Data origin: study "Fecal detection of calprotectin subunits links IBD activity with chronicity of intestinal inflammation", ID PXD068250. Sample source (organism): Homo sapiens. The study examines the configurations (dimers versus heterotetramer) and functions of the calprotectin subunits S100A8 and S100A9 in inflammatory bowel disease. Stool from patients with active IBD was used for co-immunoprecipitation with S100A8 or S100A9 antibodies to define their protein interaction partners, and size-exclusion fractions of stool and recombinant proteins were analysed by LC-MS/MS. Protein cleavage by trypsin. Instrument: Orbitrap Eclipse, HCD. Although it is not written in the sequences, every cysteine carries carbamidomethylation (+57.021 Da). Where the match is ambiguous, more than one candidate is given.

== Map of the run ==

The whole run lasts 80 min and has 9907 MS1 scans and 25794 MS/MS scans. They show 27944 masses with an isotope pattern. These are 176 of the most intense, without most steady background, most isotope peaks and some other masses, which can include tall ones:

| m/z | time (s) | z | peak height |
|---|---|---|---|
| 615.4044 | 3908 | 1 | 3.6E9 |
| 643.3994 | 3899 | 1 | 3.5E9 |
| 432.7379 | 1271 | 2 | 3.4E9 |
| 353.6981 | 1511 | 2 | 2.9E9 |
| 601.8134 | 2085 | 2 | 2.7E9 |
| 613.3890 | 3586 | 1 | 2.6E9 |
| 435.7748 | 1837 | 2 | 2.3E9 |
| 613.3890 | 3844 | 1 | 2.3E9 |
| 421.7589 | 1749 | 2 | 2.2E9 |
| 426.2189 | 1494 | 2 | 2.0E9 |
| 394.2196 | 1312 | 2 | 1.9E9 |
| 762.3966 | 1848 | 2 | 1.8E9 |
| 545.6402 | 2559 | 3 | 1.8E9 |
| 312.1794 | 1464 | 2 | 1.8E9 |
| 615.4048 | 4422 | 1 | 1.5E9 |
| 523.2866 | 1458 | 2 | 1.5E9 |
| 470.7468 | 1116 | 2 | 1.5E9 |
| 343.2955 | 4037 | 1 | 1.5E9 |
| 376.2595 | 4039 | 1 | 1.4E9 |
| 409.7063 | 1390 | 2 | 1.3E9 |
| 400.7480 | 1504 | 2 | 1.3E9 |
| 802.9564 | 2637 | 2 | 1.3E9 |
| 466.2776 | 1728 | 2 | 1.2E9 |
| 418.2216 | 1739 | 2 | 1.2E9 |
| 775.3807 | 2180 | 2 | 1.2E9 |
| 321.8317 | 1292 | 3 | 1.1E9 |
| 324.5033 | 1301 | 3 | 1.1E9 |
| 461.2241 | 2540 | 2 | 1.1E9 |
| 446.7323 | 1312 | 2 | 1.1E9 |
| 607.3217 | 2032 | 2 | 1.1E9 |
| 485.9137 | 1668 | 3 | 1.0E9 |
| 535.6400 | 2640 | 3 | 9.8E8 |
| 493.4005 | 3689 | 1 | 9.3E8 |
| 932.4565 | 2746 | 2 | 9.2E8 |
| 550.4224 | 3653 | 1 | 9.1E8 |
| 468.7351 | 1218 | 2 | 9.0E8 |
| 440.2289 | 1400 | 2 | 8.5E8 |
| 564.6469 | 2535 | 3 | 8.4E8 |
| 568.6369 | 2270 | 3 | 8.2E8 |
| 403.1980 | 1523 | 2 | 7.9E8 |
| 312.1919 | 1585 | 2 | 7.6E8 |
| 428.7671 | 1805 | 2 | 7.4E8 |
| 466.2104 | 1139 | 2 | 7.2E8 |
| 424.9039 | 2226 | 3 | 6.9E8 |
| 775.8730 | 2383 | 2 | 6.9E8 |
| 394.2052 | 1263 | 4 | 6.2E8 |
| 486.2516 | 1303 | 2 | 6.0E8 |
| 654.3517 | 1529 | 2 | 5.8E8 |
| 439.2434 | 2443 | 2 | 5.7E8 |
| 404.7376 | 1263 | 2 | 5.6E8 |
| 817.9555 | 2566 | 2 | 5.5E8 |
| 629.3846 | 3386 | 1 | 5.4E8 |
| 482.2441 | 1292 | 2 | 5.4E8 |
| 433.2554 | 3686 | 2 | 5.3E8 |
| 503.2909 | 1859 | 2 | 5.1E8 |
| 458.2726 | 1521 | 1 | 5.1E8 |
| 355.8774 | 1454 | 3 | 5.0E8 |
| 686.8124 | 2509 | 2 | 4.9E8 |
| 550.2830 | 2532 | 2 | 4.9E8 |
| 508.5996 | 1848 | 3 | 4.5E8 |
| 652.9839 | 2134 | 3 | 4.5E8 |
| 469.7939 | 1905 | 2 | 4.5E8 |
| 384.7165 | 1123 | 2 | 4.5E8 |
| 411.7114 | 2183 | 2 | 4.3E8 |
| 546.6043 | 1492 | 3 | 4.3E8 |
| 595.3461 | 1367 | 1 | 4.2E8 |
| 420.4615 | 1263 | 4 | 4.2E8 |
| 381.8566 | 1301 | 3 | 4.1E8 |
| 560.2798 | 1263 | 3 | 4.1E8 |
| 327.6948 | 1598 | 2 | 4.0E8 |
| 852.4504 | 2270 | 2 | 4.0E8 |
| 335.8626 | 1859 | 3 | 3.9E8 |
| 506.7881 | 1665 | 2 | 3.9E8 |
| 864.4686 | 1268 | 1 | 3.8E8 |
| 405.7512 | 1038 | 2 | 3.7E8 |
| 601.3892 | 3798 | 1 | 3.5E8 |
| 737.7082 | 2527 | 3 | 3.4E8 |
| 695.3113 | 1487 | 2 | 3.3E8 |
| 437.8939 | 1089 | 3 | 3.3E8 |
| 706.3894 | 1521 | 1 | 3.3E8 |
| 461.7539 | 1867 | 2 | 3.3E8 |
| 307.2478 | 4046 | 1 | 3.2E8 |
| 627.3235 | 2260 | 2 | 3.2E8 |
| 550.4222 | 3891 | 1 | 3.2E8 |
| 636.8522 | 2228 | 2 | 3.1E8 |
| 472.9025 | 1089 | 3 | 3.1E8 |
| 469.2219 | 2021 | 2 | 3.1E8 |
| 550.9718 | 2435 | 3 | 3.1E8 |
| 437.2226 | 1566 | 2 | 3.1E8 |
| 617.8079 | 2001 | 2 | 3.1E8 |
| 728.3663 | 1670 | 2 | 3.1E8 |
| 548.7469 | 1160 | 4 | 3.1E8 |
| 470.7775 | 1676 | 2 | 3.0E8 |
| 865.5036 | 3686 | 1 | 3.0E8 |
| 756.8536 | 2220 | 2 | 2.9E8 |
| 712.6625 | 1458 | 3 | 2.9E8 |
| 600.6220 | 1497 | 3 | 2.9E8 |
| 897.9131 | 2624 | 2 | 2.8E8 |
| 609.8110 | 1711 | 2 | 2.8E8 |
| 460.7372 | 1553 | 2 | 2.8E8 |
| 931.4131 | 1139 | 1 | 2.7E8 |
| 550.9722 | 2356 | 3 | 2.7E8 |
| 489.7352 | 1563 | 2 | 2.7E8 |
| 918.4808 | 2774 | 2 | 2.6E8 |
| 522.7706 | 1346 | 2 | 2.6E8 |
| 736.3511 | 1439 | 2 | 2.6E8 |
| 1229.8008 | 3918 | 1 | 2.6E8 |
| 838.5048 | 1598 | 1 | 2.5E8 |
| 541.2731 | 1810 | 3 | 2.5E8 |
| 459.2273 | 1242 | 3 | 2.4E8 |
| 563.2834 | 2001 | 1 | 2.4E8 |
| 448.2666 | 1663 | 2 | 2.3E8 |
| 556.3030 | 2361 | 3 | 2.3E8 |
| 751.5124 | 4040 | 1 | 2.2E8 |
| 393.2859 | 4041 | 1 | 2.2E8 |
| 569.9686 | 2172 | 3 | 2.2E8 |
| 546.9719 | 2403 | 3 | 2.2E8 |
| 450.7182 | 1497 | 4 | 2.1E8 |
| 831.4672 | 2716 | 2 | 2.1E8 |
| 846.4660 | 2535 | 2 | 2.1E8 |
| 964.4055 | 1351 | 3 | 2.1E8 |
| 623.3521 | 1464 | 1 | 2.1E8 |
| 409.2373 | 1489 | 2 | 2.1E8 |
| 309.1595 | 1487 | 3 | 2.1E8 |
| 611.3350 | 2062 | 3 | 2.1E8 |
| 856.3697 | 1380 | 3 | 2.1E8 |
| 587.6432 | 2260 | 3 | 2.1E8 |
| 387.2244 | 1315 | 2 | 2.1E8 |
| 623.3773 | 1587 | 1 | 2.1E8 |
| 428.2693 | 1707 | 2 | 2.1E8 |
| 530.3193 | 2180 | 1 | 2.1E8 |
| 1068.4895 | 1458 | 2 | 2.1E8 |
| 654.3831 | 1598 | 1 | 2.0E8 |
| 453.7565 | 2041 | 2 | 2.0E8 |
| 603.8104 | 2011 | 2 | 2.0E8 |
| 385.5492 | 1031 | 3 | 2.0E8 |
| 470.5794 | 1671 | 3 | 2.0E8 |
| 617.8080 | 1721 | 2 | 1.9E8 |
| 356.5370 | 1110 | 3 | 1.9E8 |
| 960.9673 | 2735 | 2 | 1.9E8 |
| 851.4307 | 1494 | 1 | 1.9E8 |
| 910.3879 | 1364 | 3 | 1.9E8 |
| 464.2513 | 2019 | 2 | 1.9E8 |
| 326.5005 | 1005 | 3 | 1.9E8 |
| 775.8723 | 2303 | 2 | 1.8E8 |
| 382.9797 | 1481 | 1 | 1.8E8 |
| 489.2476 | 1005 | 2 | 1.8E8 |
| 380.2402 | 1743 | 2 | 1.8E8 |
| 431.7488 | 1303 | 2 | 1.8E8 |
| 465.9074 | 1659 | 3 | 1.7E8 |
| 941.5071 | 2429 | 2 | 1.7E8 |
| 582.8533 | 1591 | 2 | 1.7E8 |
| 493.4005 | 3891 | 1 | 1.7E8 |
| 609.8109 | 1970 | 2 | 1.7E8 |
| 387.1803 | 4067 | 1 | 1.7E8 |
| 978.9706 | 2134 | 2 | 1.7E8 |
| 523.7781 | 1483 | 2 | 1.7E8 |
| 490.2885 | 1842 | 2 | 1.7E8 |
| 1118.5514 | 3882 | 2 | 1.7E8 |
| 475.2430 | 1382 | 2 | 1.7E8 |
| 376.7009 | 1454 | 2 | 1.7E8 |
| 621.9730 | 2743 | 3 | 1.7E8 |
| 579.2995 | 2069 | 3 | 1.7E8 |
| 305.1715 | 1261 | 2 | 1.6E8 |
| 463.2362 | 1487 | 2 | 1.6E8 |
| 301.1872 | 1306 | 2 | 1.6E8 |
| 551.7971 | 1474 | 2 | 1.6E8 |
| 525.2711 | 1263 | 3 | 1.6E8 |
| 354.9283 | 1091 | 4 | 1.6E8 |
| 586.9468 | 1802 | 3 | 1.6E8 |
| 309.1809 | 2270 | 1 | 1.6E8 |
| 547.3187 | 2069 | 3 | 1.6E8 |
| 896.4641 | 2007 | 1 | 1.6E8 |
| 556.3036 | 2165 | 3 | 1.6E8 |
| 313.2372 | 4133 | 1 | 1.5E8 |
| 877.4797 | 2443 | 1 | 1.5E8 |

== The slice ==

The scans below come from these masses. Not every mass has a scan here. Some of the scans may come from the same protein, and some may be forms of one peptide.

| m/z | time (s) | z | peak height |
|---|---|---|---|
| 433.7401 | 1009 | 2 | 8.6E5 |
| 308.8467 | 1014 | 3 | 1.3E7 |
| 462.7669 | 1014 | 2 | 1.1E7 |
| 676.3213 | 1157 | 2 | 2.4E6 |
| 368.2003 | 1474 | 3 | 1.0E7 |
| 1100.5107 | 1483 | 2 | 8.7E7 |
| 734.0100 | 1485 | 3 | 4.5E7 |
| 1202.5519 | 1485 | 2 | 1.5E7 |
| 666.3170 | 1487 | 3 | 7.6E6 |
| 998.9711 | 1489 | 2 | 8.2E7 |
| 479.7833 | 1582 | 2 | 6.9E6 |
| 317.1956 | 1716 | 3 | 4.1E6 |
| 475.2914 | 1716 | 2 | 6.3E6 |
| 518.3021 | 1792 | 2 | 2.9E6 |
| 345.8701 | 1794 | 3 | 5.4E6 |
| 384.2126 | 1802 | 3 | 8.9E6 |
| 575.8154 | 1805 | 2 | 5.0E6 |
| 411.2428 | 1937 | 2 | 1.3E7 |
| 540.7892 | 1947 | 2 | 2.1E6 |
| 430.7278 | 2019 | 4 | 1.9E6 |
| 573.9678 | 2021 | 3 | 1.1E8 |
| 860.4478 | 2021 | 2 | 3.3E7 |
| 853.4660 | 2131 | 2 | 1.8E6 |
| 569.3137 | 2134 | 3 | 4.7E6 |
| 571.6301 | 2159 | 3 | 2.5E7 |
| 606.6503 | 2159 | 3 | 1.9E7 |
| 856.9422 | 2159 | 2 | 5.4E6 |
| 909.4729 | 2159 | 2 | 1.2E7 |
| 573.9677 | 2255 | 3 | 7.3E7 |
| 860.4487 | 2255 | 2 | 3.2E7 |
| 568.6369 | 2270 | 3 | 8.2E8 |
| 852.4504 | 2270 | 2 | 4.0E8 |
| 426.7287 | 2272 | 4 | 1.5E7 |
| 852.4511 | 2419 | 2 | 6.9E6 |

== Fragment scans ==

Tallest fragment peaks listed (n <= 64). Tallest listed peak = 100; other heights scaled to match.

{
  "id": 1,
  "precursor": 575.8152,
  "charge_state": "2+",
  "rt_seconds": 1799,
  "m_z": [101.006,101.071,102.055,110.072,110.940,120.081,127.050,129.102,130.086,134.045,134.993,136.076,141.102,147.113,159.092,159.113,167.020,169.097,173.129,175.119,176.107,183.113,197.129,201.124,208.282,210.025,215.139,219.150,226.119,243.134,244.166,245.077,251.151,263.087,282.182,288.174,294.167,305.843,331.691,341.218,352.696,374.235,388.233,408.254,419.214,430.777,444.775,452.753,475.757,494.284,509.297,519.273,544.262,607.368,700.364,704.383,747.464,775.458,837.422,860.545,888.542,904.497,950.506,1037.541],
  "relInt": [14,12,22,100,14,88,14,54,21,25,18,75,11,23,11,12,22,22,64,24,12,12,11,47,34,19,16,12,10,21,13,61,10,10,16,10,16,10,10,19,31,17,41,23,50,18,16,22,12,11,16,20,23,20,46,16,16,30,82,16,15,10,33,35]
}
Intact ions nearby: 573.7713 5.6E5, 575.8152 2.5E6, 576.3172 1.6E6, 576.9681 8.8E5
Peak annotations: immonium E at 102.055 | immonium H at 110.072 | y1 at 134.045 | int PA-CO at 141.102 | int PA at 169.097 | a2 at 173.129 | b2-H2O at 183.113 | b2 at 201.124 | int LE-CO at 215.139 | int LE at 243.134 | y2-H2O at 245.077 | int LH at 251.151 | y2 at 263.087 | int PAL at 282.182 | int HR at 294.167 | b7²⁺ at 388.233 | y7²⁺ at 419.214 | b8²⁺ at 444.775 | y8²⁺ at 475.757 | int SLHR at 494.284 | b9²⁺ at 509.297 | y9²⁺ at 519.273 | y5 at 544.262 | b5 at 607.368 | y6 at 700.364 | a7 at 747.464 | b7 at 775.458 | y7 at 837.422 | a8 at 860.545 | b8 at 888.542 | y8 at 950.506 | y9 at 1037.541
Peptide matches:
#1 LSLHRPALED (confident, 99%)
Source protein: Immunoglobulin alpha-2 heavy chain (P0DOX2) (or a close relative)

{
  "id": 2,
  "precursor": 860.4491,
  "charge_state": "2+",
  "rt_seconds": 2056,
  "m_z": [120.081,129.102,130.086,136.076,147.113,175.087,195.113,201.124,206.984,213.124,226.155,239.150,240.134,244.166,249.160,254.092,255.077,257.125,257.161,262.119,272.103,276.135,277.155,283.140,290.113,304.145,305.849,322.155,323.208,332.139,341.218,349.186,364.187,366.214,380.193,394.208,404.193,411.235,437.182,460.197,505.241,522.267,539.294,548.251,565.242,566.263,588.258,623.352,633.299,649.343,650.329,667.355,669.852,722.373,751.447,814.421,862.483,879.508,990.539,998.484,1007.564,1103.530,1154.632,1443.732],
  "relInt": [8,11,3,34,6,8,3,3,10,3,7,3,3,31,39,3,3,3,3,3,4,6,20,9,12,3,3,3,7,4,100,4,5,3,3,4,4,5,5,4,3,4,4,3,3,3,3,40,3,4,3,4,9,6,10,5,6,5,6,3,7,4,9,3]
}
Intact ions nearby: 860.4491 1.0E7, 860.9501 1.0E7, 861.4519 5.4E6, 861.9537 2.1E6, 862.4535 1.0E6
Peak annotations: y1-H2O at 129.102 | y1-NH3 at 130.086 | immonium Y at 136.076 | y1 at 147.113 | int PP at 195.113 | int LS at 201.124 | y2-H2O at 226.155 | y2 at 244.166 | a2 at 249.160 | int QQ at 257.125 | int QK at 257.161 | b2 at 277.155 | int PGQ at 283.140 | y3-H2O at 323.208 | y3 at 341.218 | b3 at 364.187 | int PGQP at 380.193 | int QKPG at 411.235 | int SWY at 437.182 | int SWYQ at 565.242 | y6 at 623.352 | y12²⁺ at 722.373 | y7 at 751.447 | y8-NH3 at 862.483 | y8 at 879.508 | y9-NH3 at 990.539 | y9 at 1007.564 | y12 at 1443.732
Peptide matches:
#1 YLSWYQQKPGQPPK (confident, 99%)

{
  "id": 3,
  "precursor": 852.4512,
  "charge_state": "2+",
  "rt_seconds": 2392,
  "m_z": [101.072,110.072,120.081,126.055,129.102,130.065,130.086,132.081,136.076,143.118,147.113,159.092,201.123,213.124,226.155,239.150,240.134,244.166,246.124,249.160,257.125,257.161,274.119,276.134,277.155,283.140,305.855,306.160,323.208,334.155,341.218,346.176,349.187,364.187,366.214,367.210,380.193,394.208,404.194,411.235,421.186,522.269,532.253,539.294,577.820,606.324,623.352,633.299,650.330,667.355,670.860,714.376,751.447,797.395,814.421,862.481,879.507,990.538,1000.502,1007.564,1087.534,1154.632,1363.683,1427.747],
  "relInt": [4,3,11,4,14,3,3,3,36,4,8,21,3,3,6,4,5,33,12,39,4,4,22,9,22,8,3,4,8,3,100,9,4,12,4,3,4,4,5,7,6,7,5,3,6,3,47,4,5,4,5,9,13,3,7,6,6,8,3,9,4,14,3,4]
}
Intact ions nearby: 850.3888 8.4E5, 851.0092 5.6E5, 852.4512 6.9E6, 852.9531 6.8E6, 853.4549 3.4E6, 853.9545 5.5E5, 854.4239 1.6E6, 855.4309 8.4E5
Peak annotations: immonium Q at 101.072 | y1-H2O at 129.102 | y1-NH3 at 130.086 | immonium Y at 136.076 | y1 at 147.113 | immonium W at 159.092 | y2-H2O at 226.155 | y2 at 244.166 | a2 at 249.160 | int QQ at 257.125 | int QK at 257.161 | b2 at 277.155 | int PGQ at 283.140 | y3-H2O at 323.208 | y3 at 341.218 | int PGQP at 380.193 | int QKPG at 411.235 | int AWY at 421.186 | y6-NH3 at 606.324 | y6 at 623.352 | y12²⁺ at 714.376 | y7 at 751.447 | y8-NH3 at 862.481 | y8 at 879.507 | y9-NH3 at 990.538 | y9 at 1007.564 | b11 at 1363.683 | y12 at 1427.747
Peptide matches:
#1 YLAWYQQKPGQPPK (confident, 99%)
Source protein: Immunoglobulin kappa variable 4-1 (IGKV4-1, P06312)

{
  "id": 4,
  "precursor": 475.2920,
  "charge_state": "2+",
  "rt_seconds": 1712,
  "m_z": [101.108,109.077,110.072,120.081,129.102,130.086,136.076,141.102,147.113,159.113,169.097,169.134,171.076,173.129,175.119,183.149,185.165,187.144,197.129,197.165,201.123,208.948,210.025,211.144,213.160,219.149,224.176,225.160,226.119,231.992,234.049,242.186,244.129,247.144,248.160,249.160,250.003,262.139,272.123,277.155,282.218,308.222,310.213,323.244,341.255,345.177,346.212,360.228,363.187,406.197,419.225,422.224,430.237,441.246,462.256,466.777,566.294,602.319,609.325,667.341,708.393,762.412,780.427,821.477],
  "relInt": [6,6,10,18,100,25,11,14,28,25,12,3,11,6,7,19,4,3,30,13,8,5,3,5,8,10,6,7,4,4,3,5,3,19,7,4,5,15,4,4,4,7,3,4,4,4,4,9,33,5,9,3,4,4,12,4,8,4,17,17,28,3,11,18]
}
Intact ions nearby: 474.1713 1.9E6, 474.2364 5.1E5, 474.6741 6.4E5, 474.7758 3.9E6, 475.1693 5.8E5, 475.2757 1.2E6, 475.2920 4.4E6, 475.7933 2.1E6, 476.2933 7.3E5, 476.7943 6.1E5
Peak annotations: a1 at 101.108 | immonium F at 120.081 | y1-H2O at 129.102 | y1-NH3 at 130.086 | y1 at 147.113 | b2-H2O at 224.176 | b2-NH3 at 225.160 | b2 at 242.186 | y2-H2O at 244.129 | y2 at 262.139 | b3-H2O at 323.244 | b3 at 341.255 | y3-H2O at 345.177 | int VFV at 346.212 | int LVF at 360.228 | y3 at 363.187 | y4 at 462.256 | p-NH3²⁺ at 466.777 | y5 at 609.325 | y6 at 708.393 | y7 at 821.477
Peptide matches:
#1 KLVFVTDK (confident, 99%)
Source protein: Zymogen granule membrane protein 16 (ZG16, O60844)

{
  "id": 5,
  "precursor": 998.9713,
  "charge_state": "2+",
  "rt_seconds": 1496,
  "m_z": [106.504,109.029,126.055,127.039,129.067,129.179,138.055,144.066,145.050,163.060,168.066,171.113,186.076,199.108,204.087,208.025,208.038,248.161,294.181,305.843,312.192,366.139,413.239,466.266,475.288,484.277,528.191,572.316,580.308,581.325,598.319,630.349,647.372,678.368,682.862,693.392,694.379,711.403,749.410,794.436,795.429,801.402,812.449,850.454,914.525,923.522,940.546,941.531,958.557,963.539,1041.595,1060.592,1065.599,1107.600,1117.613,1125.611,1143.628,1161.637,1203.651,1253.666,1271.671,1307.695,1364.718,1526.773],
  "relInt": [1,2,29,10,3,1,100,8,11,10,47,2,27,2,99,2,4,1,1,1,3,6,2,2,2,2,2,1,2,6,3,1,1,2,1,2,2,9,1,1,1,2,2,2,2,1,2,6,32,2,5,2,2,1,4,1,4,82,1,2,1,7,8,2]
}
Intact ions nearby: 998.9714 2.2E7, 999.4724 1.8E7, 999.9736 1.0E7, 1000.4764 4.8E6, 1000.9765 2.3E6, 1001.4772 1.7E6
Peak annotations: HexNAc fragment at 138.055 | HexNAc fragment at 144.066 | HexNAc-2H2O at 168.066 | a2 at 171.113 | HexNAc-H2O at 186.076 | b2 at 199.108 | HexNAc at 204.087 | y2 at 248.161 | b3-H2O at 294.181 | b3 at 312.192 | HexHexNAc at 366.139 | b4 at 413.239 | b5-H2O at 466.266 | y4 at 475.288 | b5 at 484.277 | Hex2HexNAc at 528.191 | b6-H2O at 580.308 | Y1²⁺ at 581.325 | b6 at 598.319 | y6-NH3 at 630.349 | y6 at 647.372 | Y2²⁺ at 682.862 | b7-H2O at 693.392 | b7-NH3 at 694.379 | b7 at 711.403 | b8-H2O at 794.436 | b8-NH3 at 795.429 | b8 at 812.449 | Y0 at 958.557 | Y1 at 1161.637 | Y1+Fuc at 1307.695 | Y2 at 1364.718 | Y3 at 1526.773
Peptide matches:
#1 TPLTAN[Glycan:HexNAc2Hex3Fuc1]ITK (probable, 90%)
Source protein: Immunoglobulin alpha-2 heavy chain (P0DOX2) (or a close relative)

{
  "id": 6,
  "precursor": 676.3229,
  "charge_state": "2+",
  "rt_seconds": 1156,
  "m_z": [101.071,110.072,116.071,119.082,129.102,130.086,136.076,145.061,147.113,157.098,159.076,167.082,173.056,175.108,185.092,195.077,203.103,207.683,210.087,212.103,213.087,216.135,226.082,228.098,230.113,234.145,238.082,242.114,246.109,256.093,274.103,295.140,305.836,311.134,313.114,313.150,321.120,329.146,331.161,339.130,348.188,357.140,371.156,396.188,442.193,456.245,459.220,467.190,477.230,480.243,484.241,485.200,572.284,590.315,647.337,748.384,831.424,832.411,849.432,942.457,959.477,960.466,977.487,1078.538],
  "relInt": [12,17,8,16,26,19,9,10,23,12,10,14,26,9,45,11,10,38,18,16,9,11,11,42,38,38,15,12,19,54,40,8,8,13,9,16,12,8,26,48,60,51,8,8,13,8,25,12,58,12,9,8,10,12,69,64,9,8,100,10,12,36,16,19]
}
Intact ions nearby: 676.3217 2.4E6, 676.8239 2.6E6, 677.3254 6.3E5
Peak annotations: immonium Q at 101.071 | y1-H2O at 129.102 | y1-NH3 at 130.086 | a2 at 145.061 | y1 at 147.113 | int GT at 159.076 | b2 at 173.056 | int TT-CO at 175.108 | int TT-H2O at 185.092 | int TT at 203.103 | int TQ-H2O at 212.103 | y2-H2O at 216.135 | int TQ at 230.113 | y2 at 234.145 | a3 at 246.109 | b3-H2O at 256.093 | b3 at 274.103 | y3-NH3 at 331.161 | y3 at 348.188 | b4-H2O at 357.140 | y4-H2O at 459.220 | y4 at 477.230 | y9-H2O²⁺ at 480.243 | b5-H2O at 485.200 | y5 at 590.315 | y6 at 647.337 | y7 at 748.384 | y8-H2O at 831.424 | y8-NH3 at 832.411 | y8 at 849.432 | y9-H2O at 959.477 | y9-NH3 at 960.466 | y9 at 977.487 | y10 at 1078.538
Peptide matches:
#1 DGTTQTTGIENSK (confident, 99%)

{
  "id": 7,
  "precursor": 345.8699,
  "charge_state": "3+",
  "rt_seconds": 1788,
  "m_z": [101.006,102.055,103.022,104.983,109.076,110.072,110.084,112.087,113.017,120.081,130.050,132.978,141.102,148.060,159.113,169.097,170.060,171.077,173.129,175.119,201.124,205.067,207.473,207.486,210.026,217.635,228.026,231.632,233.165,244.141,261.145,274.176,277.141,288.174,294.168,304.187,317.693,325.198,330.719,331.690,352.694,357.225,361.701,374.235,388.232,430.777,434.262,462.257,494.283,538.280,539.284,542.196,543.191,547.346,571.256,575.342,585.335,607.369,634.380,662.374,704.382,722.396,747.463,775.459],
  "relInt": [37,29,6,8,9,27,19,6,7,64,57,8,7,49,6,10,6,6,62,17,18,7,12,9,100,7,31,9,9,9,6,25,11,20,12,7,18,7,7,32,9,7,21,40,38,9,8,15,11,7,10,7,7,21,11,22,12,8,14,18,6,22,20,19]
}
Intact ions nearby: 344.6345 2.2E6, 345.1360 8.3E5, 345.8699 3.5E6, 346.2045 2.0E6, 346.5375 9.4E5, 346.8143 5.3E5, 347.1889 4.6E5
Against scan 1, this peptide measures about 115.03 Da lighter. The peaks in common include scan 1's b2, b5, b7 and b7²⁺. Moved by the same mass, divided by the ion's charge: scan 1's y2 to 148.060 (y1 here), y6 to 585.335 (y5 here), y7 to 722.396 (y6 here), y7²⁺ to 361.701 (y6²⁺ here).
Peak annotations: immonium E at 102.055 | immonium H at 110.072 | immonium R-NH3 at 112.087 | y1-H2O at 130.050 | y1 at 148.060 | a2 at 173.129 | b2 at 201.124 | y2 at 261.145 | b5²⁺ at 304.187 | int RPA at 325.198 | y6-H2O²⁺ at 352.694 | y6²⁺ at 361.701 | b7²⁺ at 388.232 | int HRPA at 462.257 | int SLHR at 494.283 | y5 at 585.335 | b5 at 607.369 | y6-H2O at 704.382 | y6 at 722.396 | a7 at 747.463 | b7 at 775.459
Peptide matches:
#1 LSLHRPALE (confident, 99%)
Source protein: Immunoglobulin alpha-2 heavy chain (P0DOX2) (or a close relative)

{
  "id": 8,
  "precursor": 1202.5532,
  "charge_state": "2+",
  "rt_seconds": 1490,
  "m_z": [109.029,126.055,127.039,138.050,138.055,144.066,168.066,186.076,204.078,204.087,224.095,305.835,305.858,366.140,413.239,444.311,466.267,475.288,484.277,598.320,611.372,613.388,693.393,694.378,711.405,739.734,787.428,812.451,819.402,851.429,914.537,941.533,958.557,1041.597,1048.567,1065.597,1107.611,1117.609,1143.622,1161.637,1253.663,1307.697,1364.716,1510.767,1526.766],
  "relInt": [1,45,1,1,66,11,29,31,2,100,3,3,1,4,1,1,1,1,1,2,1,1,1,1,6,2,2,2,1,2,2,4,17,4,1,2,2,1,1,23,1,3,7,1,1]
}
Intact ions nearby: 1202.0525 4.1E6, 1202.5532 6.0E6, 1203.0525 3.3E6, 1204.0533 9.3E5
Peak annotations: HexNAc fragment at 138.055 | HexNAc fragment at 144.066 | HexNAc-2H2O at 168.066 | HexNAc-H2O at 186.076 | HexNAc at 204.087 | HexHexNAc at 366.140 | b4 at 413.239 | b5-H2O at 466.267 | y4 at 475.288 | b5 at 484.277 | b6 at 598.320 | b7-H2O at 693.393 | b7-NH3 at 694.378 | b7 at 711.405 | b8 at 812.451 | Y0 at 958.557 | Y1 at 1161.637 | Y1+Fuc at 1307.697 | Y2 at 1364.716 | Y2+Fuc at 1510.767 | Y3 at 1526.766
Peptide matches:
#1 TPLTAN[Glycan:HexNAc4Hex3Fuc1]ITK with an M+1 precursor (probable, 90%)
Source protein: Immunoglobulin alpha-2 heavy chain (P0DOX2) (or a close relative)

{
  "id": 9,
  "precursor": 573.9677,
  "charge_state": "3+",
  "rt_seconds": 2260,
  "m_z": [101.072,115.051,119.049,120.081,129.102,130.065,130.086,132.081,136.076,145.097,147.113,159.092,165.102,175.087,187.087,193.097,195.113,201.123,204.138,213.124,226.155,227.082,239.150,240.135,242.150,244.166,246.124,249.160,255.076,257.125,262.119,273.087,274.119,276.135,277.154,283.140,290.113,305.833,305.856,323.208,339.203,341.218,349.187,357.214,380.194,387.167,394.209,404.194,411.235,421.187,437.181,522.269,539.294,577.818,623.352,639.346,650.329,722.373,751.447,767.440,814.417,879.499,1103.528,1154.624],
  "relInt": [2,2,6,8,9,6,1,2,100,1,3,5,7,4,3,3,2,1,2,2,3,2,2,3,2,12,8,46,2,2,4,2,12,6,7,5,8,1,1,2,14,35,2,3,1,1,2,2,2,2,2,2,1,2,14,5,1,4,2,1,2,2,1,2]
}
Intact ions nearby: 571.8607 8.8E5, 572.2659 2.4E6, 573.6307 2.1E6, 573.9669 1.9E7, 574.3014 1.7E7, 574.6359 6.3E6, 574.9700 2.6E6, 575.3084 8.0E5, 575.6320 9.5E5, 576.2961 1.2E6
Same neutral mass as scan 2, in a different charge state, but 3 min later. Shared peaks include that scan's b2, y1, y2, y3, y6, y7, y8 and y12²⁺.
Peak annotations: immonium Q at 101.072 | y1-H2O at 129.102 | y1-NH3 at 130.086 | immonium Y at 136.076 | y1 at 147.113 | immonium W at 159.092 | int PP at 195.113 | int LS at 201.123 | y2-H2O at 226.155 | y2 at 244.166 | int SW-CO at 246.124 | a2 at 249.160 | int QQ at 257.125 | int SW at 274.119 | b2 at 277.154 | int PGQ at 283.140 | y3-H2O at 323.208 | y3 at 341.218 | int PGQP at 380.194 | int QKPG at 411.235 | int SWY at 437.181 | y6 at 623.352 | y12²⁺ at 722.373 | y7 at 751.447 | y8 at 879.499
Peptide matches:
#1 YLSWYQQKPGQPPK (confident, 99%)

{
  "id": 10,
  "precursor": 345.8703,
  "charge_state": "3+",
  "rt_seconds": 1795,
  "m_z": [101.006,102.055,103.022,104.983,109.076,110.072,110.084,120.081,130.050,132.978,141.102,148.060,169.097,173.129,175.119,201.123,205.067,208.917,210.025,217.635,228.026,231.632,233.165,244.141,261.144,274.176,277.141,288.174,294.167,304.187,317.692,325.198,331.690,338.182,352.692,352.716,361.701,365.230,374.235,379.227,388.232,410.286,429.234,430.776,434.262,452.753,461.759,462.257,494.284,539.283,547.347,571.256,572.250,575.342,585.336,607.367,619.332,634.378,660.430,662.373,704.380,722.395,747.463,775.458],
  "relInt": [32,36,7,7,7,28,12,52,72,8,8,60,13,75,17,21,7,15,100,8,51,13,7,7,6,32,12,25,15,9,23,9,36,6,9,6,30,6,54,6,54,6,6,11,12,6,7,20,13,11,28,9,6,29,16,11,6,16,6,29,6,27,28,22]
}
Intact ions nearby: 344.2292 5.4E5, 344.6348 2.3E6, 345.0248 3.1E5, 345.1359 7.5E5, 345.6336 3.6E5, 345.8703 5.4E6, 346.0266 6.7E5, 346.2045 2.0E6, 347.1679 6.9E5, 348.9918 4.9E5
The same precursor as scan 7 and at about the same time. The peaks in common include scan 7's b5²⁺, b7, b7²⁺, y1, y2, y5, y6 and y6²⁺.
Peak annotations: immonium E at 102.055 | immonium H at 110.072 | y1-H2O at 130.050 | y1 at 148.060 | a2 at 173.129 | b2 at 201.123 | y2 at 261.144 | b5²⁺ at 304.187 | int RPA at 325.198 | int SLH at 338.182 | y6-H2O²⁺ at 352.692 | b6²⁺ at 352.716 | y6²⁺ at 361.701 | b7-H2O²⁺ at 379.227 | b7²⁺ at 388.232 | y4 at 429.234 | y8-H2O²⁺ at 452.753 | y8²⁺ at 461.759 | int HRPA at 462.257 | int SLHR at 494.284 | y5 at 585.336 | b5 at 607.367 | y6-H2O at 704.380 | y6 at 722.395 | a7 at 747.463 | b7 at 775.458
Peptide matches:
#1 LSLHRPALE (confident, 99%)
Source protein: Immunoglobulin alpha-2 heavy chain (P0DOX2) (or a close relative)

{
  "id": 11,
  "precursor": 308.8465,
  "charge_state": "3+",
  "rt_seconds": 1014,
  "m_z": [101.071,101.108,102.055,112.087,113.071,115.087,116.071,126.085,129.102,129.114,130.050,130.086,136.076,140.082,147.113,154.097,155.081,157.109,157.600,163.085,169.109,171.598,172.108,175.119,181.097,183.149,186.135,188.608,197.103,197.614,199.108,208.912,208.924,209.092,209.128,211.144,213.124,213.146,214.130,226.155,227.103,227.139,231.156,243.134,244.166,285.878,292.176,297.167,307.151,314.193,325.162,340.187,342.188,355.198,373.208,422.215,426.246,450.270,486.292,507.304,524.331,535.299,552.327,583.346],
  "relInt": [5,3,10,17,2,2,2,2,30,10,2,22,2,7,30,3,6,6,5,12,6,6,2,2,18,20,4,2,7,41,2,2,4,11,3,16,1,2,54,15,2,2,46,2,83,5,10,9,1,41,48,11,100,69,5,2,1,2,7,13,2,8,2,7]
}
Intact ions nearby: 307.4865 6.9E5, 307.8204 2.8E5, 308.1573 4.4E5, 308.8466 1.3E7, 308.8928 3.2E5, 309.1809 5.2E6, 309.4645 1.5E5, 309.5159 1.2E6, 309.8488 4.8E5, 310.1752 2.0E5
Peak annotations: immonium Q at 101.071 | immonium K at 101.108 | immonium E at 102.055 | immonium R-NH3 at 112.087 | y1-H2O at 129.102 | a1 at 129.114 | y1-NH3 at 130.086 | y1 at 147.113 | b3-NH3²⁺ at 163.085 | b3²⁺ at 171.598 | int PL-CO at 183.149 | a2 at 186.135 | b2-NH3 at 197.103 | int EP-CO at 199.108 | int EP-H2O at 209.092 | int PL at 211.144 | b2 at 214.130 | y2-H2O at 226.155 | int EP at 227.103 | y2-NH3 at 227.139 | int LE at 243.134 | y2 at 244.166 | y5²⁺ at 292.176 | a3 at 314.193 | b3-NH3 at 325.162 | int PLE at 340.187 | b3 at 342.188 | y3-H2O at 355.198 | y3 at 373.208 | b4-NH3 at 422.215 | y4 at 486.292 | a5 at 524.331 | b5-NH3 at 535.299 | b5 at 552.327 | y5 at 583.346
Peptide matches:
#1 RGQPLEPK (confident, 99%)

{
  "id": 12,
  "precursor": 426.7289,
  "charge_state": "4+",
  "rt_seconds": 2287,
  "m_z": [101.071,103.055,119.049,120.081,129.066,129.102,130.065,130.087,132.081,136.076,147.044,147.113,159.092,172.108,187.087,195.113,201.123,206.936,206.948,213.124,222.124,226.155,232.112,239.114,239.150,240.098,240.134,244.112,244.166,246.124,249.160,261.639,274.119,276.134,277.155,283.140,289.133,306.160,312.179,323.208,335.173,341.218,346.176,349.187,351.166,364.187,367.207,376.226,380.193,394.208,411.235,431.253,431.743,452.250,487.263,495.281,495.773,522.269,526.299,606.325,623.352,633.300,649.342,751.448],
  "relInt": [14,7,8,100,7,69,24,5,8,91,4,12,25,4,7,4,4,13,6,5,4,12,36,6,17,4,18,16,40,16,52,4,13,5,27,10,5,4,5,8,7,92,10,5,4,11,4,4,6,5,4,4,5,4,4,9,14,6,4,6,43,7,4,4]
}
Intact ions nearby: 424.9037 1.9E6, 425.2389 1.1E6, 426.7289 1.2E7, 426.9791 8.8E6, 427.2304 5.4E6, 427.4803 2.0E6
Same neutral mass as scan 3, in a different charge state, but 2 min earlier. The peaks in common include that scan's b2, y1, y2, y3, y6 and y7.
Peak annotations: immonium Q at 101.071 | y1-H2O at 129.102 | y1-NH3 at 130.087 | immonium Y at 136.076 | y1 at 147.113 | immonium W at 159.092 | int PP at 195.113 | y2-H2O at 226.155 | y2 at 244.166 | a2 at 249.160 | b2 at 277.155 | int PGQ at 283.140 | y6²⁺ at 312.179 | y3-H2O at 323.208 | y3 at 341.218 | y7²⁺ at 376.226 | int PGQP at 380.193 | int QKPG at 411.235 | y8-NH3²⁺ at 431.743 | y4-NH3 at 452.250 | y9-NH3²⁺ at 495.773 | y5 at 526.299 | y6-NH3 at 606.325 | y6 at 623.352 | y7 at 751.448
Peptide matches:
#1 YLAWYQQKPGQPPK (confident, 99%)
Source protein: Immunoglobulin kappa variable 4-1 (IGKV4-1, P06312)

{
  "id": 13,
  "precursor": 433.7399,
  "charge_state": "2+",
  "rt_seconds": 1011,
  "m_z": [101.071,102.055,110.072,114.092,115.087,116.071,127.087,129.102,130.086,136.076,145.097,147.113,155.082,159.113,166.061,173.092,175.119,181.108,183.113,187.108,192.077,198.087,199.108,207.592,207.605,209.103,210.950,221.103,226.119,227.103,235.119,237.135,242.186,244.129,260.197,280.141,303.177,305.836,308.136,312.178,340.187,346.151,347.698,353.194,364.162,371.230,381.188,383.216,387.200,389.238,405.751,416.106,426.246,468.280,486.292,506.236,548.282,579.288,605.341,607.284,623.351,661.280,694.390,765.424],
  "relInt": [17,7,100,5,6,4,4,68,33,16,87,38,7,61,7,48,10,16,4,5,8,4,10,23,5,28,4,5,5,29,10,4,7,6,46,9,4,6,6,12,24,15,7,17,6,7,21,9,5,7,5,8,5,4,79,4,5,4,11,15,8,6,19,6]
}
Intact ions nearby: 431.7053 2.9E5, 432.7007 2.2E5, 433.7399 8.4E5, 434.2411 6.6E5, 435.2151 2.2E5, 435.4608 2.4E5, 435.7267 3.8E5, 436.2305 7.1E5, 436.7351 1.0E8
Peak annotations: immonium E at 102.055 | immonium H at 110.072 | y1-H2O at 129.102 | y1-NH3 at 130.086 | a2 at 145.097 | y1 at 147.113 | b2-H2O at 155.082 | b2 at 173.092 | int AH-CO at 181.108 | int PE-CO at 199.108 | int AH at 209.103 | b3-H2O at 226.119 | int PE at 227.103 | int HP at 235.119 | y2-H2O at 242.186 | b3 at 244.129 | y2 at 260.197 | int AAH at 280.141 | y5-H2O²⁺ at 303.177 | y5²⁺ at 312.178 | int PEL at 340.187 | int HPE-H2O at 346.151 | y6²⁺ at 347.698 | a4 at 353.194 | int HPE at 364.162 | y3-H2O at 371.230 | b4 at 381.188 | y7²⁺ at 383.216 | y3 at 389.238 | y4-H2O at 468.280 | y4 at 486.292 | a6 at 579.288 | y5-H2O at 605.341 | b6 at 607.284 | y5 at 623.351 | y6 at 694.390 | y7 at 765.424
Peptide matches:
#1 TAAHPELK (confident, 99%)
Source protein: Immunoglobulin alpha-2 heavy chain (P0DOX2) (or a close relative)

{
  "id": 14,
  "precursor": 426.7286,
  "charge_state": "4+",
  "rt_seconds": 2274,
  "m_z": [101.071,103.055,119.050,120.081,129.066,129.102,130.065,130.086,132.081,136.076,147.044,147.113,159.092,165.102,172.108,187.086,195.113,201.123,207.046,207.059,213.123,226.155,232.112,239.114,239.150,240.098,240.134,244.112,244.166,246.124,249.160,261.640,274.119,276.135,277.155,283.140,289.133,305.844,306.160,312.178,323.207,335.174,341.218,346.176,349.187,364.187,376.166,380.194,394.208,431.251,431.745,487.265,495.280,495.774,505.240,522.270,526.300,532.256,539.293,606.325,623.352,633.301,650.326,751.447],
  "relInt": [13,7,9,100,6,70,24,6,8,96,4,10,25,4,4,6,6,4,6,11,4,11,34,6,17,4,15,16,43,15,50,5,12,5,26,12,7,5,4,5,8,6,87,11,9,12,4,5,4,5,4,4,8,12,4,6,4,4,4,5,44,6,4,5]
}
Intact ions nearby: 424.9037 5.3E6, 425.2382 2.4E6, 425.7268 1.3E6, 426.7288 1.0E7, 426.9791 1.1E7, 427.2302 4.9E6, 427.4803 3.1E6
Same precursor as scan 12 and at about the same time. The peaks in common include that scan's b2, y1, y2, y3, y5, y6, y6²⁺ and y7.
Peak annotations: immonium Q at 101.071 | y1-H2O at 129.102 | y1-NH3 at 130.086 | immonium Y at 136.076 | y1 at 147.113 | immonium W at 159.092 | int PP at 195.113 | y2-H2O at 226.155 | y2 at 244.166 | a2 at 249.160 | b2 at 277.155 | int PGQ at 283.140 | y6²⁺ at 312.178 | y3-H2O at 323.207 | y3 at 341.218 | int PGQP at 380.194 | y8-NH3²⁺ at 431.745 | y9-NH3²⁺ at 495.774 | y5 at 526.300 | y6-NH3 at 606.325 | y6 at 623.352 | y7 at 751.447
Peptide matches:
#1 YLAWYQQKPGQPPK (confident, 99%)
Source protein: Immunoglobulin kappa variable 4-1 (IGKV4-1, P06312)

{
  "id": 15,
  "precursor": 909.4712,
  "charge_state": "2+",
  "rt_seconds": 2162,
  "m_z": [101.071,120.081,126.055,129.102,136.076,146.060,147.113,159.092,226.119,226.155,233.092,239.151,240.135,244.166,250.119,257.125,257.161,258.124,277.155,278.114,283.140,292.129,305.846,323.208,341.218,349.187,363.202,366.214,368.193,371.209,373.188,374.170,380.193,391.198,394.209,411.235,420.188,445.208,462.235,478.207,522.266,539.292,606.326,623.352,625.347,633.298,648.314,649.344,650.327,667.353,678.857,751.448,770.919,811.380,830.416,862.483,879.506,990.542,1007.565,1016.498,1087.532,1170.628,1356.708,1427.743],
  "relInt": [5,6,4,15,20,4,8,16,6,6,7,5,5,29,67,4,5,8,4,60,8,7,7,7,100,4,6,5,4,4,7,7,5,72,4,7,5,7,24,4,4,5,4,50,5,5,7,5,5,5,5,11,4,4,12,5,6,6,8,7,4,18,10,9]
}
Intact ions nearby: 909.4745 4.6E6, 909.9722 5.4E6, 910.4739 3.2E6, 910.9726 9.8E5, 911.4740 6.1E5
Against scan 3, the neutral mass is about 114.04 Da heavier. Shared peaks include that scan's y1, y2, y3, y6, y7, y8, y9 and y12. Moved by the same mass: that scan's b2 to 391.198 (b3 here).
Peak annotations: immonium Q at 101.071 | y1-H2O at 129.102 | immonium Y at 136.076 | y1 at 147.113 | immonium W at 159.092 | int QP at 226.119 | y2-H2O at 226.155 | y2 at 244.166 | a2 at 250.119 | int QQ at 257.125 | int QK at 257.161 | int AW at 258.124 | int YL at 277.155 | b2 at 278.114 | int PGQ at 283.140 | int YQ at 292.129 | y3-H2O at 323.208 | y3 at 341.218 | a3 at 363.202 | int LAW at 371.209 | b3-H2O at 373.188 | b3-NH3 at 374.170 | int PGQP at 380.193 | b3 at 391.198 | int QKPG at 411.235 | int YQQ at 420.188 | b4-NH3 at 445.208 | b4 at 462.235 | int WYQ at 478.207 | y6-NH3 at 606.326 | y6 at 623.352 | b5 at 648.314 | y11²⁺ at 678.857 | y7 at 751.448 | y13²⁺ at 770.919 | b6 at 811.380 | y8-NH3 at 862.483 | y8 at 879.506 | y9-NH3 at 990.542 | y9 at 1007.565 | y10 at 1170.628 | y11 at 1356.708 | y12 at 1427.743
Peptide matches:
#1 NYLAWYQQKPGQPPK (confident, 99%)
Source protein: Immunoglobulin kappa variable 4-1 (IGKV4-1, P06312)

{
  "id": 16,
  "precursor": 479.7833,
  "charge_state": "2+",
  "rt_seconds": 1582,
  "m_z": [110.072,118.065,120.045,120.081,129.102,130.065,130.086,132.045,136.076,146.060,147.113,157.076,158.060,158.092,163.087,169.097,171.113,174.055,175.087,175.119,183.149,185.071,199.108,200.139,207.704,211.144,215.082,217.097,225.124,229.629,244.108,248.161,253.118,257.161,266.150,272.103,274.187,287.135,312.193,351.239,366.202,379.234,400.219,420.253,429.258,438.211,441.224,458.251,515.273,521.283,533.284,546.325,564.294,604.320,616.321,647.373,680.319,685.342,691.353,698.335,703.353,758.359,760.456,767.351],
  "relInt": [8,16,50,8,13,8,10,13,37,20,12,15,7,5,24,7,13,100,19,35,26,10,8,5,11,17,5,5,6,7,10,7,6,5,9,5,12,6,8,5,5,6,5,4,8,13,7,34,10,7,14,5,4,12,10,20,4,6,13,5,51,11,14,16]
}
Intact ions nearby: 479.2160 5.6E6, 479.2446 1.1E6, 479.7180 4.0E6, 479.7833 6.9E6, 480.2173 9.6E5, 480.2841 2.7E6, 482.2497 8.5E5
Peak annotations: y1-H2O at 129.102 | y1-NH3 at 130.086 | y1 at 147.113 | a2 at 171.113 | b2 at 199.108 | y2 at 248.161 | b3 at 312.193 | y8-H2O²⁺ at 420.253 | y8²⁺ at 429.258 | y5 at 546.325 | y6 at 647.373 | y7 at 760.456
Peptide matches:
#1 TPLTANITK (probable, 90%)
Source protein: Immunoglobulin alpha-2 heavy chain (P0DOX2) (or a close relative)

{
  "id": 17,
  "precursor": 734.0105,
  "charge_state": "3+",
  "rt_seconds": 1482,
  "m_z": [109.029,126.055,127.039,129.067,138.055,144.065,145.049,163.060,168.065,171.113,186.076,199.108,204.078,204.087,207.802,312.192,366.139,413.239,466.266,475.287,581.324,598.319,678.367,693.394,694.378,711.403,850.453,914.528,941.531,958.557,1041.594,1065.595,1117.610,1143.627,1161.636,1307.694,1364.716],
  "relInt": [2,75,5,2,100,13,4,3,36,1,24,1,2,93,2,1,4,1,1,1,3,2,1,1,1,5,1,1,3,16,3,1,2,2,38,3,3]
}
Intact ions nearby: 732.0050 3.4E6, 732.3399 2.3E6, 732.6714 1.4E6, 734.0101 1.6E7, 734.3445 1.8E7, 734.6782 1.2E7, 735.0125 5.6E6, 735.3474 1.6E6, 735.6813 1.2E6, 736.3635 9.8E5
Peak annotations: HexNAc fragment at 138.055 | HexNAc fragment at 144.065 | HexNAc-2H2O at 168.065 | a2 at 171.113 | HexNAc-H2O at 186.076 | b2 at 199.108 | HexNAc at 204.087 | b3 at 312.192 | HexHexNAc at 366.139 | b4 at 413.239 | b5-H2O at 466.266 | y4 at 475.287 | Y1²⁺ at 581.324 | b6 at 598.319 | b7-H2O at 693.394 | b7-NH3 at 694.378 | b7 at 711.403 | Y0 at 958.557 | Y1 at 1161.636 | Y1+Fuc at 1307.694 | Y2 at 1364.716
Peptide matches:
#1 TPLTAN[Glycan:HexNAc3Hex3Fuc1]ITK (probable, 90%)
Source protein: Immunoglobulin alpha-2 heavy chain (P0DOX2) (or a close relative)

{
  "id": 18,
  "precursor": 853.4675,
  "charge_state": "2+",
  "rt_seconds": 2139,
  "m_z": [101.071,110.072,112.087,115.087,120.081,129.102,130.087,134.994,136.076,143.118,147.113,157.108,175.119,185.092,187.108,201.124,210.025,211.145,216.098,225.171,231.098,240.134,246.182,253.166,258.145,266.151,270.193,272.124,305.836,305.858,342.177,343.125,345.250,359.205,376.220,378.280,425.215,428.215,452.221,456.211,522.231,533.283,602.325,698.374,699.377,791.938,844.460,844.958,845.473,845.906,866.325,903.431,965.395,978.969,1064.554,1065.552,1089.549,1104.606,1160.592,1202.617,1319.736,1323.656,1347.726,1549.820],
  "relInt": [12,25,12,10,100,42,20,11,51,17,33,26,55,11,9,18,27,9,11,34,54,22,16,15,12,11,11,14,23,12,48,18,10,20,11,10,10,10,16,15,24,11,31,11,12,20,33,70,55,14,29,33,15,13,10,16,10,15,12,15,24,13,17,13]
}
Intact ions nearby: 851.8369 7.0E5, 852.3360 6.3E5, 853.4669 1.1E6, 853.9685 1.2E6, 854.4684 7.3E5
Peak annotations: immonium R-NH3 at 112.087 | immonium Y at 136.076 | y1-H2O at 157.108 | y1 at 175.119 | b2-NH3 at 253.166 | b2 at 270.193 | y3-NH3 at 342.177 | y3 at 359.205 | y6 at 602.325 | y8 at 844.460 | p-NH3²⁺ at 844.958 | y11 at 1089.549 | b10 at 1104.606 | y12 at 1160.592 | a13 at 1319.736 | y13 at 1323.656 | b13 at 1347.726 | y15 at 1549.820
Peptide matches:
#1 RLIYAASSLQ[Deamidated]SGVPSR (confident, 98%)
Source protein: Immunoglobulin kappa variable 1-17 (IGKV1-17, P01599)

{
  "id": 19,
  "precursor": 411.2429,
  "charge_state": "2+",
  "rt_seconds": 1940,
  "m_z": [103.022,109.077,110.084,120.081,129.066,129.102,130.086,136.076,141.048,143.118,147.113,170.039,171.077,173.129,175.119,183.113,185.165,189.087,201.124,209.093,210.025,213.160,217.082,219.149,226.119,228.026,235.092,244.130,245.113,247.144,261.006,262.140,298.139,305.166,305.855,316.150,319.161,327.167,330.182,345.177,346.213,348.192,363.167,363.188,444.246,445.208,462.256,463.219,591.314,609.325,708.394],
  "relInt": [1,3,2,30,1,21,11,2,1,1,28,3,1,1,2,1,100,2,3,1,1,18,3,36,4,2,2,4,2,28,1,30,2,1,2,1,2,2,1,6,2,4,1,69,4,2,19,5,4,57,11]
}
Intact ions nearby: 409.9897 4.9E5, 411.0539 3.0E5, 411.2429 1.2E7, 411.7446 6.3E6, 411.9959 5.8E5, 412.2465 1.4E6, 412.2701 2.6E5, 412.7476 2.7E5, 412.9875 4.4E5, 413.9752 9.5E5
Compared with scan 4, this peptide measures about 128.10 Da lighter. Recurring here: scan 4's y1, y2, y3, y4, y5 and y6. Shifted by that mass: that scan's b3 to 213.160 (b2 here).
Peak annotations: immonium F at 120.081 | y1-H2O at 129.102 | y1-NH3 at 130.086 | y1 at 147.113 | int VT-CO at 173.129 | int VT-H2O at 183.113 | a2 at 185.165 | int TD-CO at 189.087 | int VT at 201.124 | b2 at 213.160 | int TD at 217.082 | int VF-CO at 219.149 | y2-H2O at 244.130 | y2-NH3 at 245.113 | int VF at 247.144 | y2 at 262.140 | int VTD-H2O at 298.139 | y5²⁺ at 305.166 | int VTD at 316.150 | int FVT-H2O at 330.182 | y3-H2O at 345.177 | int VFV at 346.213 | int FVT at 348.192 | y3 at 363.188 | y4-H2O at 444.246 | y4 at 462.256 | int FVTD at 463.219 | y5-H2O at 591.314 | y5 at 609.325 | y6 at 708.394
Peptide matches:
#1 LVFVTDK (confident, 99%)
Source protein: Zymogen granule membrane protein 16 (ZG16, O60844)

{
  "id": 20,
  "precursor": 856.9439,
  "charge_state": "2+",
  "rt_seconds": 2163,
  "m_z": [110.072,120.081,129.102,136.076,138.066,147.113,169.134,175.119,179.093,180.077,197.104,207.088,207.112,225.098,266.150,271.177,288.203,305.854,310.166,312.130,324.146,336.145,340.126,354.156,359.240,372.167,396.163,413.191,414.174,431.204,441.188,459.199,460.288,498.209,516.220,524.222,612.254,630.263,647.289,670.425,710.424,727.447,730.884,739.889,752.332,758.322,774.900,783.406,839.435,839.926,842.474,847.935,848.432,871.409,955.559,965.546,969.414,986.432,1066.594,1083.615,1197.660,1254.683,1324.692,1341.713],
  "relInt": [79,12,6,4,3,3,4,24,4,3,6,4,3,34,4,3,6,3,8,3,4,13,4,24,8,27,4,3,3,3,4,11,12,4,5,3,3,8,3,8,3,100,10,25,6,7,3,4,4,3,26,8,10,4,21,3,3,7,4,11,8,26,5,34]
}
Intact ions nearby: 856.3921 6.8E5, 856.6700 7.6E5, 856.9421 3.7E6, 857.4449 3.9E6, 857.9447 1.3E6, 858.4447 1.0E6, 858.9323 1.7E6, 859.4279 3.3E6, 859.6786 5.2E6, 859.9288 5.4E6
Peak annotations: immonium H at 110.072 | immonium F at 120.081 | y1 at 175.119 | int SH-CO at 197.104 | int SH-H2O at 207.088 | a2 at 207.112 | int SH at 225.098 | y2-NH3 at 271.177 | y2 at 288.203 | int SHS at 312.130 | b3-H2O at 354.156 | y3 at 359.240 | b3 at 372.167 | int HSGN at 396.163 | a4 at 431.204 | b4-H2O at 441.188 | b4 at 459.199 | y4 at 460.288 | b5-H2O at 498.209 | b5 at 516.220 | b6-H2O at 612.254 | b6 at 630.263 | y6 at 670.425 | y7-NH3 at 710.424 | y7 at 727.447 | y14-H2O²⁺ at 730.884 | y14²⁺ at 739.889 | b7 at 758.322 | y15²⁺ at 783.406 | y8 at 842.474 | p-H2O²⁺ at 847.935 | p-NH3²⁺ at 848.432 | b8 at 871.409 | y9 at 955.559 | b9-NH3 at 969.414 | b9 at 986.432 | y10-NH3 at 1066.594 | y10 at 1083.615 | y11 at 1197.660 | y12 at 1254.683 | y13-NH3 at 1324.692 | y13 at 1341.713
Peptide matches:
#1 FSHSGNQLDGPITALR (confident, 99%)
Source protein: Zymogen granule membrane protein 16 (ZG16, O60844)

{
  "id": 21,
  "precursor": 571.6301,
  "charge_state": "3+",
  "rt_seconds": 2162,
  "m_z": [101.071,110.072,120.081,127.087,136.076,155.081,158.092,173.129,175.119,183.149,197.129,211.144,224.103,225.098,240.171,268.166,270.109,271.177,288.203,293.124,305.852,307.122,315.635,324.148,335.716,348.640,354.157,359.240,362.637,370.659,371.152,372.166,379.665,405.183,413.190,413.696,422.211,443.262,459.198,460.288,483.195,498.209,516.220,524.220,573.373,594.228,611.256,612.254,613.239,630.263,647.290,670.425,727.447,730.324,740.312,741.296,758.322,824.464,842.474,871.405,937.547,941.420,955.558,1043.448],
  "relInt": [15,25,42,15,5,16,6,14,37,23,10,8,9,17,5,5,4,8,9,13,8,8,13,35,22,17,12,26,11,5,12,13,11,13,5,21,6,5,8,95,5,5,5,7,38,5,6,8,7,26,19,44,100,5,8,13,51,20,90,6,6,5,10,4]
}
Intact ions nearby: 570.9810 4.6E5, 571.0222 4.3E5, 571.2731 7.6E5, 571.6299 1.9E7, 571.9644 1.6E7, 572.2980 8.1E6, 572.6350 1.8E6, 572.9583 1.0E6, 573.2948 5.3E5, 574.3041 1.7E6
Same neutral mass as scan 20, at another charge and at about the same time. The peaks in common include scan 20's y1, y2, y3, y4, y6, y7, y8 and y9.
Peak annotations: immonium Q at 101.071 | immonium H at 110.072 | immonium F at 120.081 | int GP-CO at 127.087 | int GP at 155.081 | y1-NH3 at 158.092 | y1 at 175.119 | int PI-CO at 183.149 | int PI at 211.144 | int SH at 225.098 | int GPI at 268.166 | int DGP at 270.109 | y2-NH3 at 271.177 | y2 at 288.203 | b6-NH3²⁺ at 307.122 | b6²⁺ at 315.635 | y6²⁺ at 335.716 | b3-H2O at 354.157 | y3 at 359.240 | b7-H2O²⁺ at 370.659 | b7-NH3²⁺ at 371.152 | b3 at 372.166 | b7²⁺ at 379.665 | y4-NH3 at 443.262 | b4 at 459.198 | y4 at 460.288 | b5-H2O at 498.209 | b5 at 516.220 | y5 at 573.373 | b6-H2O at 612.254 | b6-NH3 at 613.239 | b6 at 630.263 | y6 at 670.425 | y7 at 727.447 | a7 at 730.324 | b7-H2O at 740.312 | b7-NH3 at 741.296 | b7 at 758.322 | y8-H2O at 824.464 | y8 at 842.474 | b8 at 871.405 | y9-H2O at 937.547 | y9 at 955.558 | b10 at 1043.448
Peptide matches:
#1 FSHSGNQLDGPITALR (confident, 99%)
Source protein: Zymogen granule membrane protein 16 (ZG16, O60844)

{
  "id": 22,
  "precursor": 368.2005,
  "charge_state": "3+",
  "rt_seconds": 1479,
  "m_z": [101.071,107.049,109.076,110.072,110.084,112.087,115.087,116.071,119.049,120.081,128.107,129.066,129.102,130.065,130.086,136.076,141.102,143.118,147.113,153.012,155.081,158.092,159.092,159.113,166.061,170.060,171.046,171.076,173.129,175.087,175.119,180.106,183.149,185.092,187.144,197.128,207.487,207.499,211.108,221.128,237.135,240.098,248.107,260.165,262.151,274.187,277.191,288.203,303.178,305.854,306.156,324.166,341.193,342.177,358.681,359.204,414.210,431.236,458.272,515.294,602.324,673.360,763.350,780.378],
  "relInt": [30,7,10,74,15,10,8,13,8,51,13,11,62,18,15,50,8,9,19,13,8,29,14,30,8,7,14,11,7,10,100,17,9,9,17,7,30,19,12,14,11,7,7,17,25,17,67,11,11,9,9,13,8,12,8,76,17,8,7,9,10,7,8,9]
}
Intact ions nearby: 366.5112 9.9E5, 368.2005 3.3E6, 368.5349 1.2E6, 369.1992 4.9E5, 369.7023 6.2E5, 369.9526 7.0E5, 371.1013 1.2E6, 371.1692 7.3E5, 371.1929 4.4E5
Peak annotations: immonium Q at 101.071 | immonium R-NH3 at 112.087 | y1-NH3 at 158.092 | y1 at 175.119 | y3²⁺ at 180.106 | y4-NH3²⁺ at 221.128 | y2 at 262.151 | y3-H2O at 341.193 | y3-NH3 at 342.177 | y3 at 359.204 | y4 at 458.272 | y5 at 515.294 | y6 at 602.324
Peptide matches:
#1 ASTLQSGVPSR (confident, 99%)
Source protein: Immunoglobulin kappa variable 1-27 (IGKV1-27, A0A075B6S5) (or a close relative)

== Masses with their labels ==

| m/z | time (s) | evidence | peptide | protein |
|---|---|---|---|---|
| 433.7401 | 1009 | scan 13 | TAAHPELK | Immunoglobulin alpha-2 heavy chain (P0DOX2) (or a close relative) |
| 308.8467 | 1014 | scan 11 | RGQPLEPK | - |
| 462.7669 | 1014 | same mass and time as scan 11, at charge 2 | RGQPLEPK | - |
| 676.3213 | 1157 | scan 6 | DGTTQTTGIENSK | - |
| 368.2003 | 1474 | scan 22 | ASTLQSGVPSR | IGKV1-27 (or a close relative) |
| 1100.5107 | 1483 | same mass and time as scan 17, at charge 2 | TPLTAN[Glycan:HexNAc3Hex3Fuc1]ITK | Immunoglobulin alpha-2 heavy chain (P0DOX2) (or a close relative) |
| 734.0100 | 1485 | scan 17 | TPLTAN[Glycan:HexNAc3Hex3Fuc1]ITK | Immunoglobulin alpha-2 heavy chain (P0DOX2) (or a close relative) |
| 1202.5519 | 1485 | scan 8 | TPLTAN[Glycan:HexNAc4Hex3Fuc1]ITK with an M+1 precursor | Immunoglobulin alpha-2 heavy chain (P0DOX2) (or a close relative) |
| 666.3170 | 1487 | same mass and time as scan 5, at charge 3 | TPLTAN[Glycan:HexNAc2Hex3Fuc1]ITK | Immunoglobulin alpha-2 heavy chain (P0DOX2) (or a close relative) |
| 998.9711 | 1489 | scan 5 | TPLTAN[Glycan:HexNAc2Hex3Fuc1]ITK | Immunoglobulin alpha-2 heavy chain (P0DOX2) (or a close relative) |
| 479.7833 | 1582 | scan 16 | TPLTANITK | Immunoglobulin alpha-2 heavy chain (P0DOX2) (or a close relative) |
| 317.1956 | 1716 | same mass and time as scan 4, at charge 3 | KLVFVTDK | ZG16 |
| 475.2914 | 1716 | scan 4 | KLVFVTDK | ZG16 |
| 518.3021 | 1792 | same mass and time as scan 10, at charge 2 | LSLHRPALE | Immunoglobulin alpha-2 heavy chain (P0DOX2) (or a close relative) |
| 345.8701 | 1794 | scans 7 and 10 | LSLHRPALE | Immunoglobulin alpha-2 heavy chain (P0DOX2) (or a close relative) |
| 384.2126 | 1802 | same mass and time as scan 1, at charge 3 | LSLHRPALED | Immunoglobulin alpha-2 heavy chain (P0DOX2) (or a close relative) |
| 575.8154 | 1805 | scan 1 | LSLHRPALED | Immunoglobulin alpha-2 heavy chain (P0DOX2) (or a close relative) |
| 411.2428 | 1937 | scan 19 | LVFVTDK | ZG16 |
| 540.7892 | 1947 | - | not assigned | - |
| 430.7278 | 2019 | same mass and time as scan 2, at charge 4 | YLSWYQQKPGQPPK | - |
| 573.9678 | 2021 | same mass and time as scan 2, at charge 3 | YLSWYQQKPGQPPK | - |
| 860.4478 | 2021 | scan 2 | YLSWYQQKPGQPPK | - |
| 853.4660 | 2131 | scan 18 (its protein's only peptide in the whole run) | RLIYAASSLQ[Deamidated]SGVPSR | IGKV1-17 (rests on one peptide) |
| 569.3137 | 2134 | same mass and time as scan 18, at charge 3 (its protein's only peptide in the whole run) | RLIYAASSLQ[Deamidated]SGVPSR | IGKV1-17 (rests on one peptide) |
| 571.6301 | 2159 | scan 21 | FSHSGNQLDGPITALR | ZG16 |
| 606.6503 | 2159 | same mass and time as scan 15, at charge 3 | NYLAWYQQKPGQPPK | IGKV4-1 |
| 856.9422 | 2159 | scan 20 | FSHSGNQLDGPITALR | ZG16 |
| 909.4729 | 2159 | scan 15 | NYLAWYQQKPGQPPK | IGKV4-1 |
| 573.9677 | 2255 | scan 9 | YLSWYQQKPGQPPK | - |
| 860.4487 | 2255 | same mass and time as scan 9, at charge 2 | YLSWYQQKPGQPPK | - |
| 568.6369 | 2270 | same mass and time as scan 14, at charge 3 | YLAWYQQKPGQPPK | IGKV4-1 |
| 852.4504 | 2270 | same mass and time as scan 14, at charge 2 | YLAWYQQKPGQPPK | IGKV4-1 |
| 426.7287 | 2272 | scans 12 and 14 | YLAWYQQKPGQPPK | IGKV4-1 |
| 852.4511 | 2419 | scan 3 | YLAWYQQKPGQPPK | IGKV4-1 |

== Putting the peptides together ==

- Scans 1, 5, 7, 8, 10, 13, 16 and 17: 4 peptides of Immunoglobulin alpha-2 heavy chain (P0DOX2). These scans cover residues 229-238 and 307-323 of its 455 residues. Each could also come from a close relative.
- Scans 3, 12, 14 and 15: 2 peptides of Immunoglobulin kappa variable 4-1 (IGKV4-1, P06312). These scans cover residues 57-71 of its 121 residues.
- Scans 4, 19, 20 and 21: 3 peptides of Zymogen granule membrane protein 16 (ZG16, O60844). These scans cover residues 38-53 and 107-114 of its 167 residues.